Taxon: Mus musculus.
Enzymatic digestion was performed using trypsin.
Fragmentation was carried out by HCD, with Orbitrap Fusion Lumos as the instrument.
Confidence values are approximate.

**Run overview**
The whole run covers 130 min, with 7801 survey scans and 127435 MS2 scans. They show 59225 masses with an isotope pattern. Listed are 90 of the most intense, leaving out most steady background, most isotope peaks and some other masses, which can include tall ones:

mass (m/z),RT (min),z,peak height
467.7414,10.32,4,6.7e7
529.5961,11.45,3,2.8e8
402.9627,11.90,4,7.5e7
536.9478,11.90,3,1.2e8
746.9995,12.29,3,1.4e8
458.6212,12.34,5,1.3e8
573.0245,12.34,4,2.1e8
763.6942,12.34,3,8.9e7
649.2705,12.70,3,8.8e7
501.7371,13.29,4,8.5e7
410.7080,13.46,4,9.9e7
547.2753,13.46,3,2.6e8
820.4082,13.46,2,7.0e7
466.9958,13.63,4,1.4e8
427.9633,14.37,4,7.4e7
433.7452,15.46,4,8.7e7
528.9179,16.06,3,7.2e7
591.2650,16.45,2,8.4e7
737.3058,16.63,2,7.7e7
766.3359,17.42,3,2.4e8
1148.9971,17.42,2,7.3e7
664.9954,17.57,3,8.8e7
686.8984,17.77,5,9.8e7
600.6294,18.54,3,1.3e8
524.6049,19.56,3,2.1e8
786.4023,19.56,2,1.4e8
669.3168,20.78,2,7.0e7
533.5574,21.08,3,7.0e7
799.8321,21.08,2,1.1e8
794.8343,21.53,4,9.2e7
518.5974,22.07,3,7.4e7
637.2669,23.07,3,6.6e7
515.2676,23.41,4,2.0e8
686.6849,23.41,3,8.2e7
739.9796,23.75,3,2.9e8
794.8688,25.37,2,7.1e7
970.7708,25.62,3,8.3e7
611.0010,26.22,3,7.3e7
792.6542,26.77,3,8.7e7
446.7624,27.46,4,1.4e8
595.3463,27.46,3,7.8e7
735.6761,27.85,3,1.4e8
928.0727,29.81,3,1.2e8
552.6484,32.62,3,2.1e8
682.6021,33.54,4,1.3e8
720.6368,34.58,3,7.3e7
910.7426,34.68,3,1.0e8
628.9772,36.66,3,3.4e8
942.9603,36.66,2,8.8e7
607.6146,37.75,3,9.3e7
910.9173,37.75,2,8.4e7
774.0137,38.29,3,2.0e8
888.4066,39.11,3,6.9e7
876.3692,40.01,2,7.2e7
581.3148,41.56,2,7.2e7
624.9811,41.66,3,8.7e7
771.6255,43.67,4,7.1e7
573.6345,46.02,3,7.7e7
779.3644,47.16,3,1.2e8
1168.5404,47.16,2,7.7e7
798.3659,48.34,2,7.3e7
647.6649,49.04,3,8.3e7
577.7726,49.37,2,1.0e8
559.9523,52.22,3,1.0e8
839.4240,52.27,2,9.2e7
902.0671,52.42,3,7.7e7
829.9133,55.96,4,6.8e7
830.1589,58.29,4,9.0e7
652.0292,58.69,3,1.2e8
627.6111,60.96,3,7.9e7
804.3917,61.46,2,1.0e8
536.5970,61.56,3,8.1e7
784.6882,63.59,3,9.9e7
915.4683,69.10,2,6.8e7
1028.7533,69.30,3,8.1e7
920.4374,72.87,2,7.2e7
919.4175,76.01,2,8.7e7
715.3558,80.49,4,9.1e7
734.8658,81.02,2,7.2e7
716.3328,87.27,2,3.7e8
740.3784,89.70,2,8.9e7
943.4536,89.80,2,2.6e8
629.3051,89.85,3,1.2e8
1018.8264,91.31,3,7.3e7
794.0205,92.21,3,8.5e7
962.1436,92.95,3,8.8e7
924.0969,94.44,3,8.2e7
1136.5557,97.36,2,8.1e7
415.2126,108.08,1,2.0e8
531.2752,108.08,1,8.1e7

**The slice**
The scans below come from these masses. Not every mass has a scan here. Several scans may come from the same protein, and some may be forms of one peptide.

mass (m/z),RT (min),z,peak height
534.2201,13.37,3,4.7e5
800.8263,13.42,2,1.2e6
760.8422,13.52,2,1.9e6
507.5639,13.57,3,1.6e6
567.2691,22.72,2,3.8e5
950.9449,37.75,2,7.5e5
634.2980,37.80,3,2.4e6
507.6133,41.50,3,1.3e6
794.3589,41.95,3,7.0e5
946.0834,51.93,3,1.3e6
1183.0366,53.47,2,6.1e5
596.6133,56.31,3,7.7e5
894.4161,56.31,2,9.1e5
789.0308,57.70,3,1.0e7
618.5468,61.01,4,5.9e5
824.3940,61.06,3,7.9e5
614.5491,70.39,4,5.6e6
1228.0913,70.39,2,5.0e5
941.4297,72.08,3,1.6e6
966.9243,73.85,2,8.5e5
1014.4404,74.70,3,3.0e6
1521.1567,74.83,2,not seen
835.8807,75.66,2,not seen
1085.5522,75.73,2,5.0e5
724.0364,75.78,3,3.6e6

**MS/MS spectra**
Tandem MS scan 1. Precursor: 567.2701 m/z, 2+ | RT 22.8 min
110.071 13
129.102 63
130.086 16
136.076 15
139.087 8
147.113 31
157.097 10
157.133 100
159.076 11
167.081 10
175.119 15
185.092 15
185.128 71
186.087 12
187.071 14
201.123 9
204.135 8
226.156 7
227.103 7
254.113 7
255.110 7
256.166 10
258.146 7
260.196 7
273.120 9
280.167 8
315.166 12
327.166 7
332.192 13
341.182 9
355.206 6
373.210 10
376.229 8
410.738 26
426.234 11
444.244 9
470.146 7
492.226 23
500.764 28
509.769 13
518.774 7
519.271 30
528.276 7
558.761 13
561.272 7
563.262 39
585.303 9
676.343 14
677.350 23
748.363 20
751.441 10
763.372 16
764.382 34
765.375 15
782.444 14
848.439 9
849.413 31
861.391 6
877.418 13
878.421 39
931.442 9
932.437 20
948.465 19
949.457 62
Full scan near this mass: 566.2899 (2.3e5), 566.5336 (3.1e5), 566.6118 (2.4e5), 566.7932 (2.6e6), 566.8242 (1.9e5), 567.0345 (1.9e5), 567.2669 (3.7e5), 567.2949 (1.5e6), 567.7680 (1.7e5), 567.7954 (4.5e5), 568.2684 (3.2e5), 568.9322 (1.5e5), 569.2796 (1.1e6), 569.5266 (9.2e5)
Peptide matches:
#1 SPS(+79.97)PLQAPEK	0.60
#2 something unlisted	0.40
Protein: Protein EFR3 homolog B (Efr3b, Q6ZQ18), if the peptide is right
Assignments: y1-H2O = 129.102, y1-NH3 = 130.086, y1 = 147.113, a2 = 157.097, b2-H2O = 167.081, b2 = 185.092, b3-H3PO4 = 254.113, y2-H2O = 258.146, y3 = 373.210, y4-H2O = 426.234, y4 = 444.244, precursor-NH3++ = 558.761, y7 = 782.444, y8-H2O = 931.442, y8 = 949.457

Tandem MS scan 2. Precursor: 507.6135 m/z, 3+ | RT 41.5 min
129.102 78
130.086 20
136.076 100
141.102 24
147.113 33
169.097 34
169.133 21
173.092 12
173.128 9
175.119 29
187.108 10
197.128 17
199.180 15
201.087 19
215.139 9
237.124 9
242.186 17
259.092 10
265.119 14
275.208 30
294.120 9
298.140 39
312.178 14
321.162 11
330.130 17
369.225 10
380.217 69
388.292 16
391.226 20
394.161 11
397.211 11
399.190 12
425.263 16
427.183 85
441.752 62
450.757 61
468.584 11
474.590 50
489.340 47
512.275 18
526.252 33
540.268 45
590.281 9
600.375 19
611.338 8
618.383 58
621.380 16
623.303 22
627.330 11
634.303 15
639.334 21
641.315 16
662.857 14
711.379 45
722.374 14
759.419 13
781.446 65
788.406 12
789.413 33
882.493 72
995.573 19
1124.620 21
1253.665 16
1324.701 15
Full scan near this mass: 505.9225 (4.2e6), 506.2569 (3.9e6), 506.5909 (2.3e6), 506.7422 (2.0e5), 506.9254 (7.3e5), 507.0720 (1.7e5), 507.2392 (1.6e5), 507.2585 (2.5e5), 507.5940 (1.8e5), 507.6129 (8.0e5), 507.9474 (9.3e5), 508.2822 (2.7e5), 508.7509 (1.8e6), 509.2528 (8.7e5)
Peptide matches:
#1 VPAEEITYETLKK	0.99
Protein: Protein EFR3 homolog B (Efr3b, Q6ZQ18)
Assignments: y1-H2O = 129.102, y1-NH3 = 130.086, Y immonium = 136.076, int(PA-CO) = 141.102, y1 = 147.113, int(PA) = 169.097, a2 = 169.133, int(AE-CO) = 173.092, b2 = 197.128, int(AE) = 201.087, int(IT) = 215.139, int(TY-CO) = 237.124, int(LK) = 242.186, int(EE) = 259.092, int(TY) = 265.119, y2 = 275.208, int(PAE) = 298.140, int(AEE) = 330.130, y3 = 388.292, y6++ = 391.226, int(TYE) = 394.161, b4 = 397.211, int(PAEE) = 427.183, y7++ = 441.752, y12+++ = 474.590, y4 = 489.340, b5 = 526.252, int(PAEEI) = 540.268, y5-H2O = 600.375, a6 = 611.338, y5 = 618.383, y10++ = 627.330, b6 = 639.334, int(PAEEIT) = 641.315, y11++ = 662.857, y12++ = 711.379, b7-H2O = 722.374, y6 = 781.446, y7 = 882.493, y8 = 995.573, y9 = 1124.620, y10 = 1253.665, y11 = 1324.701

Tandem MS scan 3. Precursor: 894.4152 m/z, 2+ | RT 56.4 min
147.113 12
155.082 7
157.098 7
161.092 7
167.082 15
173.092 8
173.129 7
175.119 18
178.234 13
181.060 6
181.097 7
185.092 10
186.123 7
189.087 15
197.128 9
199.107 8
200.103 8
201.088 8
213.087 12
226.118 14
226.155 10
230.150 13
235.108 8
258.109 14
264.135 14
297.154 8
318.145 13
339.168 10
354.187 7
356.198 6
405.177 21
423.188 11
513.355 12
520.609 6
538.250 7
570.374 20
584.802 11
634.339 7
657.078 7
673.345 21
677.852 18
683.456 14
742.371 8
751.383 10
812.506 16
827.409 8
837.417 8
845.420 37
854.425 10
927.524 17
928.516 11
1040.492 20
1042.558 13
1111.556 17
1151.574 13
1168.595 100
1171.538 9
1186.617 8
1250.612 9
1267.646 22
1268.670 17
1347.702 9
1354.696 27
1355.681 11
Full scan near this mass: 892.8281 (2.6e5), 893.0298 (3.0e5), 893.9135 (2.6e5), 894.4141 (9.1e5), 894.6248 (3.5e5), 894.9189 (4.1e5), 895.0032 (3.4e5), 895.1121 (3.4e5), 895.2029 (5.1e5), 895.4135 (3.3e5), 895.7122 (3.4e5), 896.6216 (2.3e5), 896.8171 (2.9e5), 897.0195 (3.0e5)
Peptide matches:
#1 TSFSVGS(+79.97)DDELGPIRK	0.99
Protein: Rho GTPase-activating protein 35 (Arhgap35, Q91YM2)
Assignments: y1 = 147.113, int(GP) = 155.082, int(VG) = 157.098, a2 = 161.092, b2 = 189.087, int(SF) = 235.108, b3-H2O = 318.145, b4-H2O = 405.177, b4 = 423.188, y4 = 513.355, y5 = 570.374, y11-H3PO4++ = 584.802, y12-H3PO4++ = 634.339, y13-H3PO4++ = 677.852, y6 = 683.456, y14-H3PO4++ = 751.383, y7 = 812.506, precursor-H3PO4++ = 845.420, y8 = 927.524, y9 = 1042.558, y10-H3PO4 = 1111.556, y11-H3PO4 = 1168.595, y12-H3PO4 = 1267.646, y13-H3PO4 = 1354.696

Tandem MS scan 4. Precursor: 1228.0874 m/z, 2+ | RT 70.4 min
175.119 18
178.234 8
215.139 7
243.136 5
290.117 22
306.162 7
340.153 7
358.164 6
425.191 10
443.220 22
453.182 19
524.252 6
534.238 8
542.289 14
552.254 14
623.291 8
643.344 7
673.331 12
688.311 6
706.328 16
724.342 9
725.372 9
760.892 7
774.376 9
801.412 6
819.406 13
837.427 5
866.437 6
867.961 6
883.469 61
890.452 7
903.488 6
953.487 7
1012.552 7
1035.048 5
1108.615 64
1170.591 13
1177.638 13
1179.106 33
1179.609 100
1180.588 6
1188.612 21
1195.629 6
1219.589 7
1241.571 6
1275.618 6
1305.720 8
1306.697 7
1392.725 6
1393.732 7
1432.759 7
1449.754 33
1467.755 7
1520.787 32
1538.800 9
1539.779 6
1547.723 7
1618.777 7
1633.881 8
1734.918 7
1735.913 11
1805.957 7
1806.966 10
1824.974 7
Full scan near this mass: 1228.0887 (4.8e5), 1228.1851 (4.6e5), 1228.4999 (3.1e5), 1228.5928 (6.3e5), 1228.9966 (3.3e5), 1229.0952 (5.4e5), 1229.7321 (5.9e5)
Peptide matches:
#1 TGMYVATLAGSQS(+79.97)PKPLMVHMR	0.99
Protein: Sodium-dependent proline transporter (Slc6a7, Q6PGE7)
Assignments: y1 = 175.119, int(TL) = 215.139, b3 = 290.117, y2 = 306.162, a4 = 425.191, y3 = 443.220, b4 = 453.182, b5-H2O = 534.238, y4 = 542.289, b5 = 552.254, b6 = 623.291, y5 = 673.331, b7-H2O = 706.328, b7 = 724.342, y13-H3PO4++ = 725.372, y14-H3PO4++ = 760.892, y13++ = 774.376, b8-H2O = 819.406, b8 = 837.427, y15++ = 866.437, y16-H3PO4++ = 867.961, y7 = 883.469, b9-H2O = 890.452, y17-H3PO4++ = 903.488, y9 = 1108.615, y10-H3PO4 = 1177.638, precursor-H3PO4++ = 1179.106, b12 = 1180.588, precursor-NH3++ = 1219.589, y10 = 1275.618, y11-H3PO4 = 1305.720, y12-H3PO4 = 1392.725, y12-H3PO4 iso1 = 1393.732, y13-H3PO4 = 1449.754, y14-H3PO4 = 1520.787, y13 = 1547.723, y14 = 1618.777, y15-H3PO4 = 1633.881, y16-H3PO4 = 1734.918, y16-H3PO4 iso1 = 1735.913, y17-H3PO4 = 1805.957, y17-H3PO4 iso1 = 1806.966

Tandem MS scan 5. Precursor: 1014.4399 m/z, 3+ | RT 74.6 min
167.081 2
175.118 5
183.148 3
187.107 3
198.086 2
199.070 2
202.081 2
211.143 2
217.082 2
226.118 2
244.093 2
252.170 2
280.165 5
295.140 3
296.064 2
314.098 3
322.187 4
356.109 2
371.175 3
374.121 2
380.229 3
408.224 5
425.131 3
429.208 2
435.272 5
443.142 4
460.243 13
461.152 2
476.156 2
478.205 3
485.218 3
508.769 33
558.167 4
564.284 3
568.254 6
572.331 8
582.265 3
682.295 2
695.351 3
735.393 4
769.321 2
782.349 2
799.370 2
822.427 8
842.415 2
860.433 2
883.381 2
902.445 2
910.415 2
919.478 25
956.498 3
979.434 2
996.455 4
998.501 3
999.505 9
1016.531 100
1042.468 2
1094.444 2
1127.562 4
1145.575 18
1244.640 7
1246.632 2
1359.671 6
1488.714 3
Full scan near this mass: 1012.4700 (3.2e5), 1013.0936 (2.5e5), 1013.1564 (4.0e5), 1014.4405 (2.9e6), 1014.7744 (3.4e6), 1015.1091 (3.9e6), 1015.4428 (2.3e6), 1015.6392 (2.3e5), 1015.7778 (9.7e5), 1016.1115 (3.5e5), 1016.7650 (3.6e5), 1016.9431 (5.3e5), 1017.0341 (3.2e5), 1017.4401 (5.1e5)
Peptide matches:
#1 AGS(+79.97)PLC(+57.02)NSNLQDSEEDVEPPSYHLFR	0.99
Protein: Rho GTPase-activating protein 35 (Arhgap35, Q91YM2)
Assignments: y1 = 175.118, int(PL-CO) = 183.148, b3-H3PO4 = 198.086, int(SE-H2O) = 199.070, int(NS) = 202.081, int(PL) = 211.143, int(SE) = 217.082, int(QD) = 244.093, b4-H3PO4 = 295.140, b3 = 296.064, y2 = 322.187, int(EED-H2O) = 356.109, int(PLC(+57.02)) = 371.175, int(EED) = 374.121, b5-H3PO4 = 408.224, int(NSNL) = 429.208, y3 = 435.272, y7++ = 460.243, int(DSEE) = 461.152, int(C(+57.02)NSN) = 476.156, int(PLC(+57.02)N) = 485.218, y8++ = 508.769, y9-H2O++ = 564.284, b6-H3PO4 = 568.254, y4 = 572.331, int(PPSYH) = 582.265, b7-H3PO4 = 682.295, int(PPSYHL) = 695.351, y5 = 735.393, y6 = 822.427, b9-H3PO4 = 883.381, y7-NH3 = 902.445, y15++ = 910.415, y7 = 919.478, b10-H3PO4 = 996.455, y8-NH3 = 999.505, y8 = 1016.531, b10 = 1094.444, y9-H2O = 1127.562, y9 = 1145.575, y10 = 1244.640, y11 = 1359.671, y12 = 1488.714

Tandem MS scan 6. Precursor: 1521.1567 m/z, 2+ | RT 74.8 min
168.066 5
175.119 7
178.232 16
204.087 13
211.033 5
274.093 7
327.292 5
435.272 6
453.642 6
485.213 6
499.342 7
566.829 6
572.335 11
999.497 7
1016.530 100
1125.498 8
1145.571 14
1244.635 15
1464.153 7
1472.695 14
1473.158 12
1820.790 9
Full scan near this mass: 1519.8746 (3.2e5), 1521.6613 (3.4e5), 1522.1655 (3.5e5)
Peptide matches:
#1 AGS(+79.97)PLC(+57.02)NSNLQDSEEDVEPPSYHLFR	0.35
#2 AGSPLC(+57.02)NSNLQDS(+79.97)EEDVEPPSYHLFR	0.15
#3 AGSPLC(+57.02)NS(+79.97)NLQDSEEDVEPPSYHLFR	0.10
#4 something unlisted	0.40
Same sequence; the site is what is uncertain.
Protein: Rho GTPase-activating protein 35 (Arhgap35, Q91YM2), if the peptide is right
Assignments under the best match: y1 = 175.119, y3 = 435.272, int(PSYH) = 485.213, y4 = 572.335, y8-NH3 = 999.497, y8 = 1016.530, y9 = 1145.571, y10 = 1244.635

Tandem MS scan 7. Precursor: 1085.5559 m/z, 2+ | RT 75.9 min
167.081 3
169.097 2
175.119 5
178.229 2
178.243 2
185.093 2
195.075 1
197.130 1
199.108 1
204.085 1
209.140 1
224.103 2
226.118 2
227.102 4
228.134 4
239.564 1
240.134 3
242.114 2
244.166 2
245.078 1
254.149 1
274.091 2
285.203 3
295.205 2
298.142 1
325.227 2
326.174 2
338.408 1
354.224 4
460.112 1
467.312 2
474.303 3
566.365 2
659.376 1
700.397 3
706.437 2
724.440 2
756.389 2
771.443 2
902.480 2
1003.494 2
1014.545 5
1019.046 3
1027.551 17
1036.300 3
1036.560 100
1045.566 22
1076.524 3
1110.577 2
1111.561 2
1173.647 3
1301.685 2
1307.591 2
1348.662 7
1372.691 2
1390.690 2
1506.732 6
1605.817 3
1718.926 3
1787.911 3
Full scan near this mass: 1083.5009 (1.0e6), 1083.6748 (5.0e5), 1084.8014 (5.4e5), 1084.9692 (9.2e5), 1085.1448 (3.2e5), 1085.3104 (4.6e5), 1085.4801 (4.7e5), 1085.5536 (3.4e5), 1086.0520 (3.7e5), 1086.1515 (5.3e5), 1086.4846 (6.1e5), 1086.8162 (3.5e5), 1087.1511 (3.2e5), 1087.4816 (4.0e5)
Peptide matches:
#1 RKS(+79.97)LVGTPYWMAPEVISR	0.98
Protein: Serine/threonine-protein kinase PAK 5 (Pak5, Q8C015) (or a close relative)
Assignments: int(AP) = 169.097, y1 = 175.119, int(TP) = 199.108, int(PE) = 227.102, b2 = 285.203, int(APE) = 298.142, int(PEV) = 326.174, b3-H3PO4 = 354.224, b4-H3PO4 = 467.312, y4 = 474.303, y6 = 700.397, b7-H3PO4 = 724.440, y7 = 771.443, y8 = 902.480, precursor-H3PO4++ = 1036.560, precursor-H2O++ = 1076.524, b11-H3PO4 = 1301.685, y11 = 1348.662, y13 = 1506.732, y14 = 1605.817, y15 = 1718.926, y16-H3PO4 = 1787.911

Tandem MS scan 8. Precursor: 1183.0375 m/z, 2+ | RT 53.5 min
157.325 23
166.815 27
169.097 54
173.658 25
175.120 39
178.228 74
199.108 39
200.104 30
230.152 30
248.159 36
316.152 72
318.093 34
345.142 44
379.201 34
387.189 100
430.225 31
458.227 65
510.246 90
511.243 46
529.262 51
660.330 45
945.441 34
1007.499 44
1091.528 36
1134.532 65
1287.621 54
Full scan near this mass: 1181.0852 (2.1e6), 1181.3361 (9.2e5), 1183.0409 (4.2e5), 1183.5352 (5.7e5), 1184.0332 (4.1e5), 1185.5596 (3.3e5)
Peptide matches:
#1 SDIAAAQQSGMSLSNS(+79.97)KVMMTK	0.70
#2 SDIAAAQQSGMSLS(+79.97)NSKVMMTK	0.15
#3 something unlisted	0.15
Same sequence; the site is what is uncertain.
Protein: Septin 8 (Septin8, B1AQZ0)
Assignments under the best match: int(AQ) = 200.104, y2-H2O = 230.152, y2 = 248.159, b3 = 316.152, y3 = 379.201, b4 = 387.189, b5 = 458.227, y4 = 510.246, b6-H2O = 511.243, b6 = 529.262, y9-H3PO4 = 1007.499

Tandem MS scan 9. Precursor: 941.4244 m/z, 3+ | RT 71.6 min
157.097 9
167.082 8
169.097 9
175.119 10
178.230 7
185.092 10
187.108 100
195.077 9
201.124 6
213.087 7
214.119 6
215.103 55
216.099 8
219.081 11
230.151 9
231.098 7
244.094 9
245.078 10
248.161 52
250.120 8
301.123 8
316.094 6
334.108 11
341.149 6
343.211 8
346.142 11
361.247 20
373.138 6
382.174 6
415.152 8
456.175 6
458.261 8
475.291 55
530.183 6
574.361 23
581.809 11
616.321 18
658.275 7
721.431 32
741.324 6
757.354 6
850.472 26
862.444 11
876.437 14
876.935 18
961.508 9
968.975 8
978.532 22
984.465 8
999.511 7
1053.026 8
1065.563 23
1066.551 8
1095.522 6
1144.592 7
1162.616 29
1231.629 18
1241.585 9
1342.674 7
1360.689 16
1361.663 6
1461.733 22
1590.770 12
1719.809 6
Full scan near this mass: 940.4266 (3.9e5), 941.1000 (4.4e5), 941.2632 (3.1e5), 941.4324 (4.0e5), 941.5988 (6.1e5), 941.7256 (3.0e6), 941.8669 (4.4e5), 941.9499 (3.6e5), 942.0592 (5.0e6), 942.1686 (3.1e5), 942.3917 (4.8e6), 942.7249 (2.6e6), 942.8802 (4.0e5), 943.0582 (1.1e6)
Peptide matches:
#1 QEY(+79.97)LDKLMEETEELC(+57.02)LQREQR isolated at M+2	0.55
#2 Q(+0.98)EY(+79.97)LDKLMEETEELC(+57.02)LQREQR isolated at M+1	0.20
#3 something unlisted	0.25
A deamidated peptide is hard to tell from a heavier isotope of the unmodified one.
Protein: Pleckstrin homology domain-containing family D member 1 (Plekhd1, B2RPU2), if the peptide is right
Assignments under the best match: y1 = 175.119, y9++ = 616.321, y17-NH3++ = 1095.522, y9 = 1231.629, y10-H2O = 1342.674, y10 = 1360.689, y11 = 1461.733, y12 = 1590.770, y13 = 1719.809

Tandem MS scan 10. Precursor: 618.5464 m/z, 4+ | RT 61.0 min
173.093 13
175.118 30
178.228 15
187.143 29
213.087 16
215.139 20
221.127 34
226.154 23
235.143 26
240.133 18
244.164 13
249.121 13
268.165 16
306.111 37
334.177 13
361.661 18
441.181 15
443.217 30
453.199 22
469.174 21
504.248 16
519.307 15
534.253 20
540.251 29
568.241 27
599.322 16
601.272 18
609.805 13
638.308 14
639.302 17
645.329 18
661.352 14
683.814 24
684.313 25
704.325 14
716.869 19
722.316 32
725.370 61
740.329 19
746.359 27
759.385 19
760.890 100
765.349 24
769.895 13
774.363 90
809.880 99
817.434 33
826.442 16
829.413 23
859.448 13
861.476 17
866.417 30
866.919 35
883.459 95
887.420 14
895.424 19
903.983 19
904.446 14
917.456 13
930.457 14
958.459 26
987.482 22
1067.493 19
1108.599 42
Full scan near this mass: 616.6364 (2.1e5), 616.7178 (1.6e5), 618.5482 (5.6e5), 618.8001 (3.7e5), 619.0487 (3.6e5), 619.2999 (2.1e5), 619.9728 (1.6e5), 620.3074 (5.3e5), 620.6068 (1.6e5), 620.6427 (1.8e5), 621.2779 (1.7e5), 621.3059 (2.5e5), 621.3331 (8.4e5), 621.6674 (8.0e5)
Against scan 4, the neutral mass is about 16.00 Da heavier. Recurring here: scan 4's y1, y3, y7, y9 and y13++. Shifted by that mass: that scan's b3 to 306.111, b4 to 469.174, b5 to 568.241, b7 to 740.329.
Peptide matches:
#1 TGM(+15.99)YVATLAGSQS(+79.97)PKPLMVHMR	0.95
Protein: Sodium-dependent proline transporter (Slc6a7, Q6PGE7)
Assignments: int(AT) = 173.093, y1 = 175.118, int(TL-CO) = 187.143, int(TL) = 215.139, int(PK) = 226.154, b3 = 306.111, int(YVA) = 334.177, a4 = 441.181, y3 = 443.217, b4 = 469.174, y14+++ = 540.251, b5 = 568.241, y10++ = 638.308, b7-H2O = 722.316, y13-H3PO4++ = 725.370, b7 = 740.329, y14-H3PO4++ = 760.890, y13-H2O++ = 765.349, y13++ = 774.363, y14++ = 809.880, y15-H3PO4++ = 817.434, y15++ = 866.417, y15++ iso1 = 866.919, y7 = 883.459, y9 = 1108.599

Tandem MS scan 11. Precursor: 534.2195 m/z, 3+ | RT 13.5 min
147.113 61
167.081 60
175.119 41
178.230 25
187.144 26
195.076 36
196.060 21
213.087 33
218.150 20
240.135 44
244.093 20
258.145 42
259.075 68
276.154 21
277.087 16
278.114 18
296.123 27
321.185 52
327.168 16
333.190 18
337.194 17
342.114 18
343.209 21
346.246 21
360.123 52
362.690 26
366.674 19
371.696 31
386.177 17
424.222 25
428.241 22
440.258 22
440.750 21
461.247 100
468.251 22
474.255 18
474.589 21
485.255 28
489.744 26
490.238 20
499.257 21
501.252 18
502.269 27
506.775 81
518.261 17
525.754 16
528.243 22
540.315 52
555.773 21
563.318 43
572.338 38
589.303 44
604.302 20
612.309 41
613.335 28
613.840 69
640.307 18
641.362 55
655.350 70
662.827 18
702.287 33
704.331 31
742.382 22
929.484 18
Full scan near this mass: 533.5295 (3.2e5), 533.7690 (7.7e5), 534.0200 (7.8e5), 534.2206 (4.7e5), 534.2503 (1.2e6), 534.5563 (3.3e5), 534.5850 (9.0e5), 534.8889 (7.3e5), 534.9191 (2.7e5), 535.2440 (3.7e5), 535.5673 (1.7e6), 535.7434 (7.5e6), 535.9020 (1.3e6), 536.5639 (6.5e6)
Peptide matches:
#1 KES(+79.97)PPT(+79.97)PDQGAASR	0.99
Protein: Serine/threonine-protein kinase PAK 5 (Pak5, Q8C015)
Assignments: y1 = 175.119, b2-H2O = 240.135, b2 = 258.145, b3-H3PO4 = 327.168, y3 = 333.190, b4-H3PO4 = 424.222, y5 = 461.247, y6 = 589.303, b6-H3PO4 = 702.287, y7 = 704.331

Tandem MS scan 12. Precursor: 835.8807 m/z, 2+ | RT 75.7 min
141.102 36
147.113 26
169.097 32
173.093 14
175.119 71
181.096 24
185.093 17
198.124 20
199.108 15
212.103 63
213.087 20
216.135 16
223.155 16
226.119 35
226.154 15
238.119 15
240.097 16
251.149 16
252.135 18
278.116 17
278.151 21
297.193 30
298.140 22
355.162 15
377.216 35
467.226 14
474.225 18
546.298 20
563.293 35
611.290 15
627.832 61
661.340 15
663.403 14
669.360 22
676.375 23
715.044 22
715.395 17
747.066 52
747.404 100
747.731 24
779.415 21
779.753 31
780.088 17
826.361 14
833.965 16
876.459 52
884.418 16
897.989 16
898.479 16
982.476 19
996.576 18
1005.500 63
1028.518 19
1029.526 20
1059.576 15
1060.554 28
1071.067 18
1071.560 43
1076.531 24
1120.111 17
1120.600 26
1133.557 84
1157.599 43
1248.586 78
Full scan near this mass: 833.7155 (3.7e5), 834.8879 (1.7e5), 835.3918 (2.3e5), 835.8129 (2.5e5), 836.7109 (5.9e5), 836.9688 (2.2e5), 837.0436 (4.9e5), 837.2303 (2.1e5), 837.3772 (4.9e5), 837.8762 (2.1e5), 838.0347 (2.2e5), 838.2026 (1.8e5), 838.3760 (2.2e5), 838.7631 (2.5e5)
Peptide matches:
#1 AAS(+79.97)LDGAEEALWTTR	0.99
Protein: Long-chain-fatty-acid--CoA ligase ACSBG1 (Acsbg1, Q99PU5)
Assignments: y1 = 175.119, b3-H3PO4 = 212.103, y3 = 377.216, y4 = 563.293, y5 = 676.375, b9-H3PO4 = 826.361, y7 = 876.459, y8 = 1005.500, y9 = 1076.531, y10 = 1133.557, y11 = 1248.586

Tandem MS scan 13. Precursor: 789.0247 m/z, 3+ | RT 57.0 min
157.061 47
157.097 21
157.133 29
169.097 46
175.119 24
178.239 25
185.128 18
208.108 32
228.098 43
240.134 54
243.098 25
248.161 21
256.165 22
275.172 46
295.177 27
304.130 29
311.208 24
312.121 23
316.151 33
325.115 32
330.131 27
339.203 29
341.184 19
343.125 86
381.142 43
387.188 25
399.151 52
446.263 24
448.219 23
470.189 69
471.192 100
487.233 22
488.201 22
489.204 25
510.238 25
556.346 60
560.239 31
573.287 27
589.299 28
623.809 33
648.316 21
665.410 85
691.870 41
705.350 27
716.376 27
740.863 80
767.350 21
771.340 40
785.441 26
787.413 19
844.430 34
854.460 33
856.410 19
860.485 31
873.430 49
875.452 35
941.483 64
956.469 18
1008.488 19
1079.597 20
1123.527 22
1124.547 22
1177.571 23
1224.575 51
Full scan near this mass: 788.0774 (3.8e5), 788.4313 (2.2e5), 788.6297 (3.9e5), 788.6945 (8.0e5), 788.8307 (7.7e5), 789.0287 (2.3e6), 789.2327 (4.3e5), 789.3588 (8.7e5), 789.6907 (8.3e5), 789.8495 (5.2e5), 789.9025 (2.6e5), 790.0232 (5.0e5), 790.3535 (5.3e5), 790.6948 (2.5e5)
Peptide matches:
#1 SDIAAAQQSGMS(+79.97)LSNSKVMMTK	0.25
#2 SDIAAAQQS(+79.97)GMSLSNSKVMMTK	0.15
#3 SDIAAAQQSGMSLS(+79.97)NSKVMMTK	0.10
#4 SDIAAAQQSGMSLSNS(+79.97)KVMMTK	0.10
#5 something unlisted	0.40
Same sequence; the site is what is uncertain.
Protein: Septin 8 (Septin8, B1AQZ0), if the peptide is right
Assignments under the best match: y2 = 248.161, b3 = 316.151, b4 = 387.188, y4 = 510.238, y9-NH3 = 1008.488

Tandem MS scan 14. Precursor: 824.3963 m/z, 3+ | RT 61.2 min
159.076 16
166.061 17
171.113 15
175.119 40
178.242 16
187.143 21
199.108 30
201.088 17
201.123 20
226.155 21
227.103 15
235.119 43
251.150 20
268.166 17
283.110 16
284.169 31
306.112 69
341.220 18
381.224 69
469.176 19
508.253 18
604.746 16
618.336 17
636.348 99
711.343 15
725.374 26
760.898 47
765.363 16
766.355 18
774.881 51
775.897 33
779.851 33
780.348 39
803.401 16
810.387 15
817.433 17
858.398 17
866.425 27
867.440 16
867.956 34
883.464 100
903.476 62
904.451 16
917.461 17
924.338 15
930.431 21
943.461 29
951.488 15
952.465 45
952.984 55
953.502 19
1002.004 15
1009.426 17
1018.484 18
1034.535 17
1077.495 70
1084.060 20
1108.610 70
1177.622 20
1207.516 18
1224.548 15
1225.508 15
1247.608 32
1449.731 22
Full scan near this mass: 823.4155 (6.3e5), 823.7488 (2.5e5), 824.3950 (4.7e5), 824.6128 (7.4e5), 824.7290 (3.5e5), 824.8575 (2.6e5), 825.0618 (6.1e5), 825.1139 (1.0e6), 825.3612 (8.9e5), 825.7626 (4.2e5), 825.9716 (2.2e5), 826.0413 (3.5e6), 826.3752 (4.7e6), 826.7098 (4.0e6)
The same neutral mass as scan 10, at another charge and at about the same time. The peaks in common include that scan's b3, b4, y1, y7, y9 and y15++.
Peptide matches:
#1 TGM(+15.99)YVATLAGSQS(+79.97)PKPLMVHMR	0.95
Protein: Sodium-dependent proline transporter (Slc6a7, Q6PGE7)
Assignments: b2 = 159.076, y1 = 175.119, b3 = 306.112, b4 = 469.176, y13-H3PO4++ = 725.374, y14-H3PO4++ = 760.898, y13-H2O++ = 765.363, y15-H3PO4++ = 817.433, y15++ = 866.425, y16-H3PO4++ = 867.956, y7 = 883.464, y17-H3PO4++ = 903.476, y17-H2O++ = 943.461, y17++ = 952.465, y18++ = 1002.004, y9 = 1108.610, y10-H3PO4 = 1177.622, y13-H3PO4 = 1449.731

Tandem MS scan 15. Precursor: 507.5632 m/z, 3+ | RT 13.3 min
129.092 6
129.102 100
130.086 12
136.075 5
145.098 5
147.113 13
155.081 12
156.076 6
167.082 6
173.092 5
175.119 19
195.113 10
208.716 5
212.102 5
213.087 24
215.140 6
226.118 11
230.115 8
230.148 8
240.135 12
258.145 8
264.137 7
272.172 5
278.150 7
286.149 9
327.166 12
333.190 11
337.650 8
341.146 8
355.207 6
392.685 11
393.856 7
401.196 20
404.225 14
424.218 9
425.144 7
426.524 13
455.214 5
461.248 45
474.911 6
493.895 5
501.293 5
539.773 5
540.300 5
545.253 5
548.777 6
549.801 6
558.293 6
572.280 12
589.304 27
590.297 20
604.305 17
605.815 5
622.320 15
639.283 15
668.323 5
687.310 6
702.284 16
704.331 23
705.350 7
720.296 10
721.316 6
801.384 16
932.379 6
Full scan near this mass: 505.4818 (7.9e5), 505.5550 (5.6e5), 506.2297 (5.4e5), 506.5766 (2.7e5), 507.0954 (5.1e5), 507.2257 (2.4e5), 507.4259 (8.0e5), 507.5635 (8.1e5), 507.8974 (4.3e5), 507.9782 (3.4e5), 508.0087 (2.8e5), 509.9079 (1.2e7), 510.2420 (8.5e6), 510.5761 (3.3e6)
Compared with scan 11, this peptide measures about 79.97 Da lighter. The peaks in common include that scan's b2, y1, y3, y5, y6 and y7.
Peptide matches:
#1 KES(+79.97)PPTPDQGAASR	0.99
Protein: Serine/threonine-protein kinase PAK 5 (Pak5, Q8C015)
Assignments: y1 = 175.119, int(PP) = 195.113, int(AAS-H2O) = 212.102, int(PD) = 213.087, int(AAS) = 230.115, a2 = 230.148, b2-H2O = 240.135, b2 = 258.145, y6-H2O++ = 286.149, b3-H3PO4 = 327.166, y3 = 333.190, int(PDQ) = 341.146, y8-NH3++ = 392.685, y8++ = 401.196, y4 = 404.225, b4-H3PO4 = 424.218, b3 = 425.144, y5 = 461.248, y11-H2O++ = 539.773, y11++ = 548.777, y6-NH3 = 572.280, y6 = 589.304, b6-H3PO4 = 622.320, y7-NH3 = 687.310, b6-H2O = 702.284, y7 = 704.331, b6 = 720.296, y8 = 801.384, b8 = 932.379

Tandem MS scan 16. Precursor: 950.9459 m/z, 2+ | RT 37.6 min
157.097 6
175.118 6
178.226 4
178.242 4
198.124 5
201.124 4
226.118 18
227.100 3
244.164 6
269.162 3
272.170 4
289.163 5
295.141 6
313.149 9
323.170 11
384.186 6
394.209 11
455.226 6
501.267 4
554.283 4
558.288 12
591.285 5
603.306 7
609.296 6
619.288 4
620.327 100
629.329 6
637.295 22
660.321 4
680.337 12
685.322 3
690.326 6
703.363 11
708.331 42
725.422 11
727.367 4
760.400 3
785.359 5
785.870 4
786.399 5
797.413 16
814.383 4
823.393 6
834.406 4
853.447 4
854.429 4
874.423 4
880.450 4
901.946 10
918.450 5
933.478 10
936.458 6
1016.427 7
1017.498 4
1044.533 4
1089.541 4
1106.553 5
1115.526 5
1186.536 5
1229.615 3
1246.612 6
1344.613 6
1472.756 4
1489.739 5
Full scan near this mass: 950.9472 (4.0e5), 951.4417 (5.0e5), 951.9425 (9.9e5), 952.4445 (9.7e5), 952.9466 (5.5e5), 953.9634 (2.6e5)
Peptide matches:
#1 LSMPQSAAVNTT(+79.97)PPHNR	0.98
Protein: Ral GTPase-activating protein subunit beta (Ralgapb, Q8BQZ4)
Assignments: y1 = 175.118, b2 = 201.124, y2 = 289.163, int(PQS-H2O) = 295.141, int(PQS) = 313.149, int(PQSA) = 384.186, int(PQSAA) = 455.226, y5-NH3 = 603.306, y5 = 620.327, y6-H3PO4 = 703.363, y14++ = 785.359, precursor-H3PO4++ = 901.946, y8-H3PO4 = 918.450, y8 = 1016.427, y10 = 1186.536, y12-H3PO4 = 1246.612, y12 = 1344.613

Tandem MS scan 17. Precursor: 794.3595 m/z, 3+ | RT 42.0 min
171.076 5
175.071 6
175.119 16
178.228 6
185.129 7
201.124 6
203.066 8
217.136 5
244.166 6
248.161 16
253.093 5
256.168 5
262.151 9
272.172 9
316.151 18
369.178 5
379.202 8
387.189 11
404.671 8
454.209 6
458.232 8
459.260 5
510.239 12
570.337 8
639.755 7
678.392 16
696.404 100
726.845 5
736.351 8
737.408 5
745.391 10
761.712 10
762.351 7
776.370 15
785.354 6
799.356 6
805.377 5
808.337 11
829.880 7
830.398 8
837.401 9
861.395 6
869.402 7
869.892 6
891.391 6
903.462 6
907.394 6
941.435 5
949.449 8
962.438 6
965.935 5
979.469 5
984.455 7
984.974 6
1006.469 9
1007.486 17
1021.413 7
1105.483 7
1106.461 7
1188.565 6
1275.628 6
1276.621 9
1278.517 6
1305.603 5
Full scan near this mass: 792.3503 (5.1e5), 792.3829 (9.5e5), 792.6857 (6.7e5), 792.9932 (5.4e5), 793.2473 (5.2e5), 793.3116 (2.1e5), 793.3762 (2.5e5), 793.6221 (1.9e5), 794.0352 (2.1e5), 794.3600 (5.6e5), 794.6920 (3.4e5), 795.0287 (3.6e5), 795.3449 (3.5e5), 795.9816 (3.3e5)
Peptide matches:
#1 SDIAAAQQSGM(+15.99)SLSNS(+79.97)KVMMTK	0.50
#2 SDIAAAQQSGM(+15.99)SLS(+79.97)NSKVMMTK	0.35
#3 something unlisted	0.15
Same sequence; the site is what is uncertain.
Protein: Septin 8 (Septin8, B1AQZ0)
Assignments under the best match: a2 = 175.071, b2 = 203.066, y2 = 248.161, int(IAA) = 256.168, b3 = 316.151, b4-H2O = 369.178, y3 = 379.202, b4 = 387.189, b5 = 458.232, y4 = 510.239, y6 = 737.408, y17++ = 962.438, y9 = 1105.483, y11 = 1305.603

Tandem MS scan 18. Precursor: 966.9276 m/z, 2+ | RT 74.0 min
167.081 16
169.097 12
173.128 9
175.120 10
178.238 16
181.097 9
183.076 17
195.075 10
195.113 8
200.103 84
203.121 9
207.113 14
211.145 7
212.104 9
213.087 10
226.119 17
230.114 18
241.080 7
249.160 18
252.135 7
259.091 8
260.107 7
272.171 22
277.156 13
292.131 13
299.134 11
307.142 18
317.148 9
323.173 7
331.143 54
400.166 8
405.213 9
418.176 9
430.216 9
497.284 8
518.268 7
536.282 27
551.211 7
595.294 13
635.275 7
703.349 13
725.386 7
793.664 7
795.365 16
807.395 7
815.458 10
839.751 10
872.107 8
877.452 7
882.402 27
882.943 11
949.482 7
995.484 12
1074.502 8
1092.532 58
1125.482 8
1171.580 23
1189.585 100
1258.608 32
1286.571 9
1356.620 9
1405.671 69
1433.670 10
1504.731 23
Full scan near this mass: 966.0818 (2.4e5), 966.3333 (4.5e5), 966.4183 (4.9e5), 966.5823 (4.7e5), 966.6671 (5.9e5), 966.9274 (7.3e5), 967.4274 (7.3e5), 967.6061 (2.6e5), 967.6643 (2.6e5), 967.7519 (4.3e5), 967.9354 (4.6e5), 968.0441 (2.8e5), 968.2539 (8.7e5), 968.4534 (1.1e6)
Peptide matches:
#1 AQMVFS(+79.97)PPLSGSDTYPR	0.90
Protein: Serine/threonine-protein kinase PAK 5 (Pak5, Q8C015)
Assignments: y1 = 175.120, b2-NH3 = 183.076, int(PP) = 195.113, b2 = 200.103, int(PL) = 211.145, int(QM) = 260.107, y2 = 272.171, b3 = 331.143, b4 = 430.216, y4-H2O = 518.268, y4 = 536.282, y11++ = 595.294, y13-H3PO4++ = 703.349, y7 = 795.365, y8 = 882.402, y9 = 995.484, y10 = 1092.532, y11-H2O = 1171.580, y11 = 1189.585, y12-H3PO4 = 1258.608, y13-H3PO4 = 1405.671, y14-H3PO4 = 1504.731

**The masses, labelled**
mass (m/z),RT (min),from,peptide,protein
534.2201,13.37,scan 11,KES(+79.97)PPT(+79.97)PDQGAASR,Pak5
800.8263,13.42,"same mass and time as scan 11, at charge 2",KES(+79.97)PPT(+79.97)PDQGAASR,Pak5
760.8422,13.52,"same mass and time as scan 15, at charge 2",KES(+79.97)PPTPDQGAASR,Pak5
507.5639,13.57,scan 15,KES(+79.97)PPTPDQGAASR,Pak5
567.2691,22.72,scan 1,SPS(+79.97)PLQAPEK (uncertain),"Efr3b, if the peptide is right"
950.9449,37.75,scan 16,LSMPQSAAVNTT(+79.97)PPHNR,Ralgapb
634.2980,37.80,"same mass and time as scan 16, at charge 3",LSMPQSAAVNTT(+79.97)PPHNR,Ralgapb
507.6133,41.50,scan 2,VPAEEITYETLKK,Efr3b
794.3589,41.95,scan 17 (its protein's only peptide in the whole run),SDIAAAQQSGM(+15.99)SLSNS(+79.97)KVMMTK (site uncertain),Septin8 (rests on one peptide)
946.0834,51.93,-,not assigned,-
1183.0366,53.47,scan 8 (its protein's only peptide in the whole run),SDIAAAQQSGMSLSNS(+79.97)KVMMTK (site uncertain),Septin8 (rests on one peptide)
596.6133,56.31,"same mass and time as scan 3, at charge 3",TSFSVGS(+79.97)DDELGPIRK,Arhgap35
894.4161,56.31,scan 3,TSFSVGS(+79.97)DDELGPIRK,Arhgap35
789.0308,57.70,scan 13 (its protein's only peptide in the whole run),SDIAAAQQSGMS(+79.97)LSNSKVMMTK (only a guess),"Septin8, if the peptide is right (rests on one peptide)"
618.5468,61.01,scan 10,TGM(+15.99)YVATLAGSQS(+79.97)PKPLMVHMR,Slc6a7
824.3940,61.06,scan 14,TGM(+15.99)YVATLAGSQS(+79.97)PKPLMVHMR,Slc6a7
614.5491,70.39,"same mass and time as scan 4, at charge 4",TGMYVATLAGSQS(+79.97)PKPLMVHMR,Slc6a7
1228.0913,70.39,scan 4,TGMYVATLAGSQS(+79.97)PKPLMVHMR,Slc6a7
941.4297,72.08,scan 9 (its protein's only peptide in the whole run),QEY(+79.97)LDKLMEETEELC(+57.02)LQREQR isolated at M+2 (uncertain),"Plekhd1, if the peptide is right (rests on one peptide)"
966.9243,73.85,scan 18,AQMVFS(+79.97)PPLSGSDTYPR,Pak5
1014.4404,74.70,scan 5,AGS(+79.97)PLC(+57.02)NSNLQDSEEDVEPPSYHLFR,Arhgap35
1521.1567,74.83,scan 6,AGS(+79.97)PLC(+57.02)NSNLQDSEEDVEPPSYHLFR (only a guess),"Arhgap35, if the peptide is right"
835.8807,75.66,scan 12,AAS(+79.97)LDGAEEALWTTR,Acsbg1
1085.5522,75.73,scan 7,RKS(+79.97)LVGTPYWMAPEVISR,Pak5 (or a close relative)
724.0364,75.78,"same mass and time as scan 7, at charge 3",RKS(+79.97)LVGTPYWMAPEVISR,Pak5 (or a close relative)

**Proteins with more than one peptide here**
- Scans 3 and 5: 2 peptides of Rho GTPase-activating protein 35 (Arhgap35, Q91YM2). These scans cover residues 973-998 and 1173-1188 of its 1499 residues. Scan 6 may belong here too.
- Scans 7, 11, 15 and 18: 3 peptides of Serine/threonine-protein kinase PAK 5 (Pak5, Q8C015). These scans cover residues 102-115, 336-352 and 600-617 of its 719 residues. 1 of the peptides could also come from a close relative.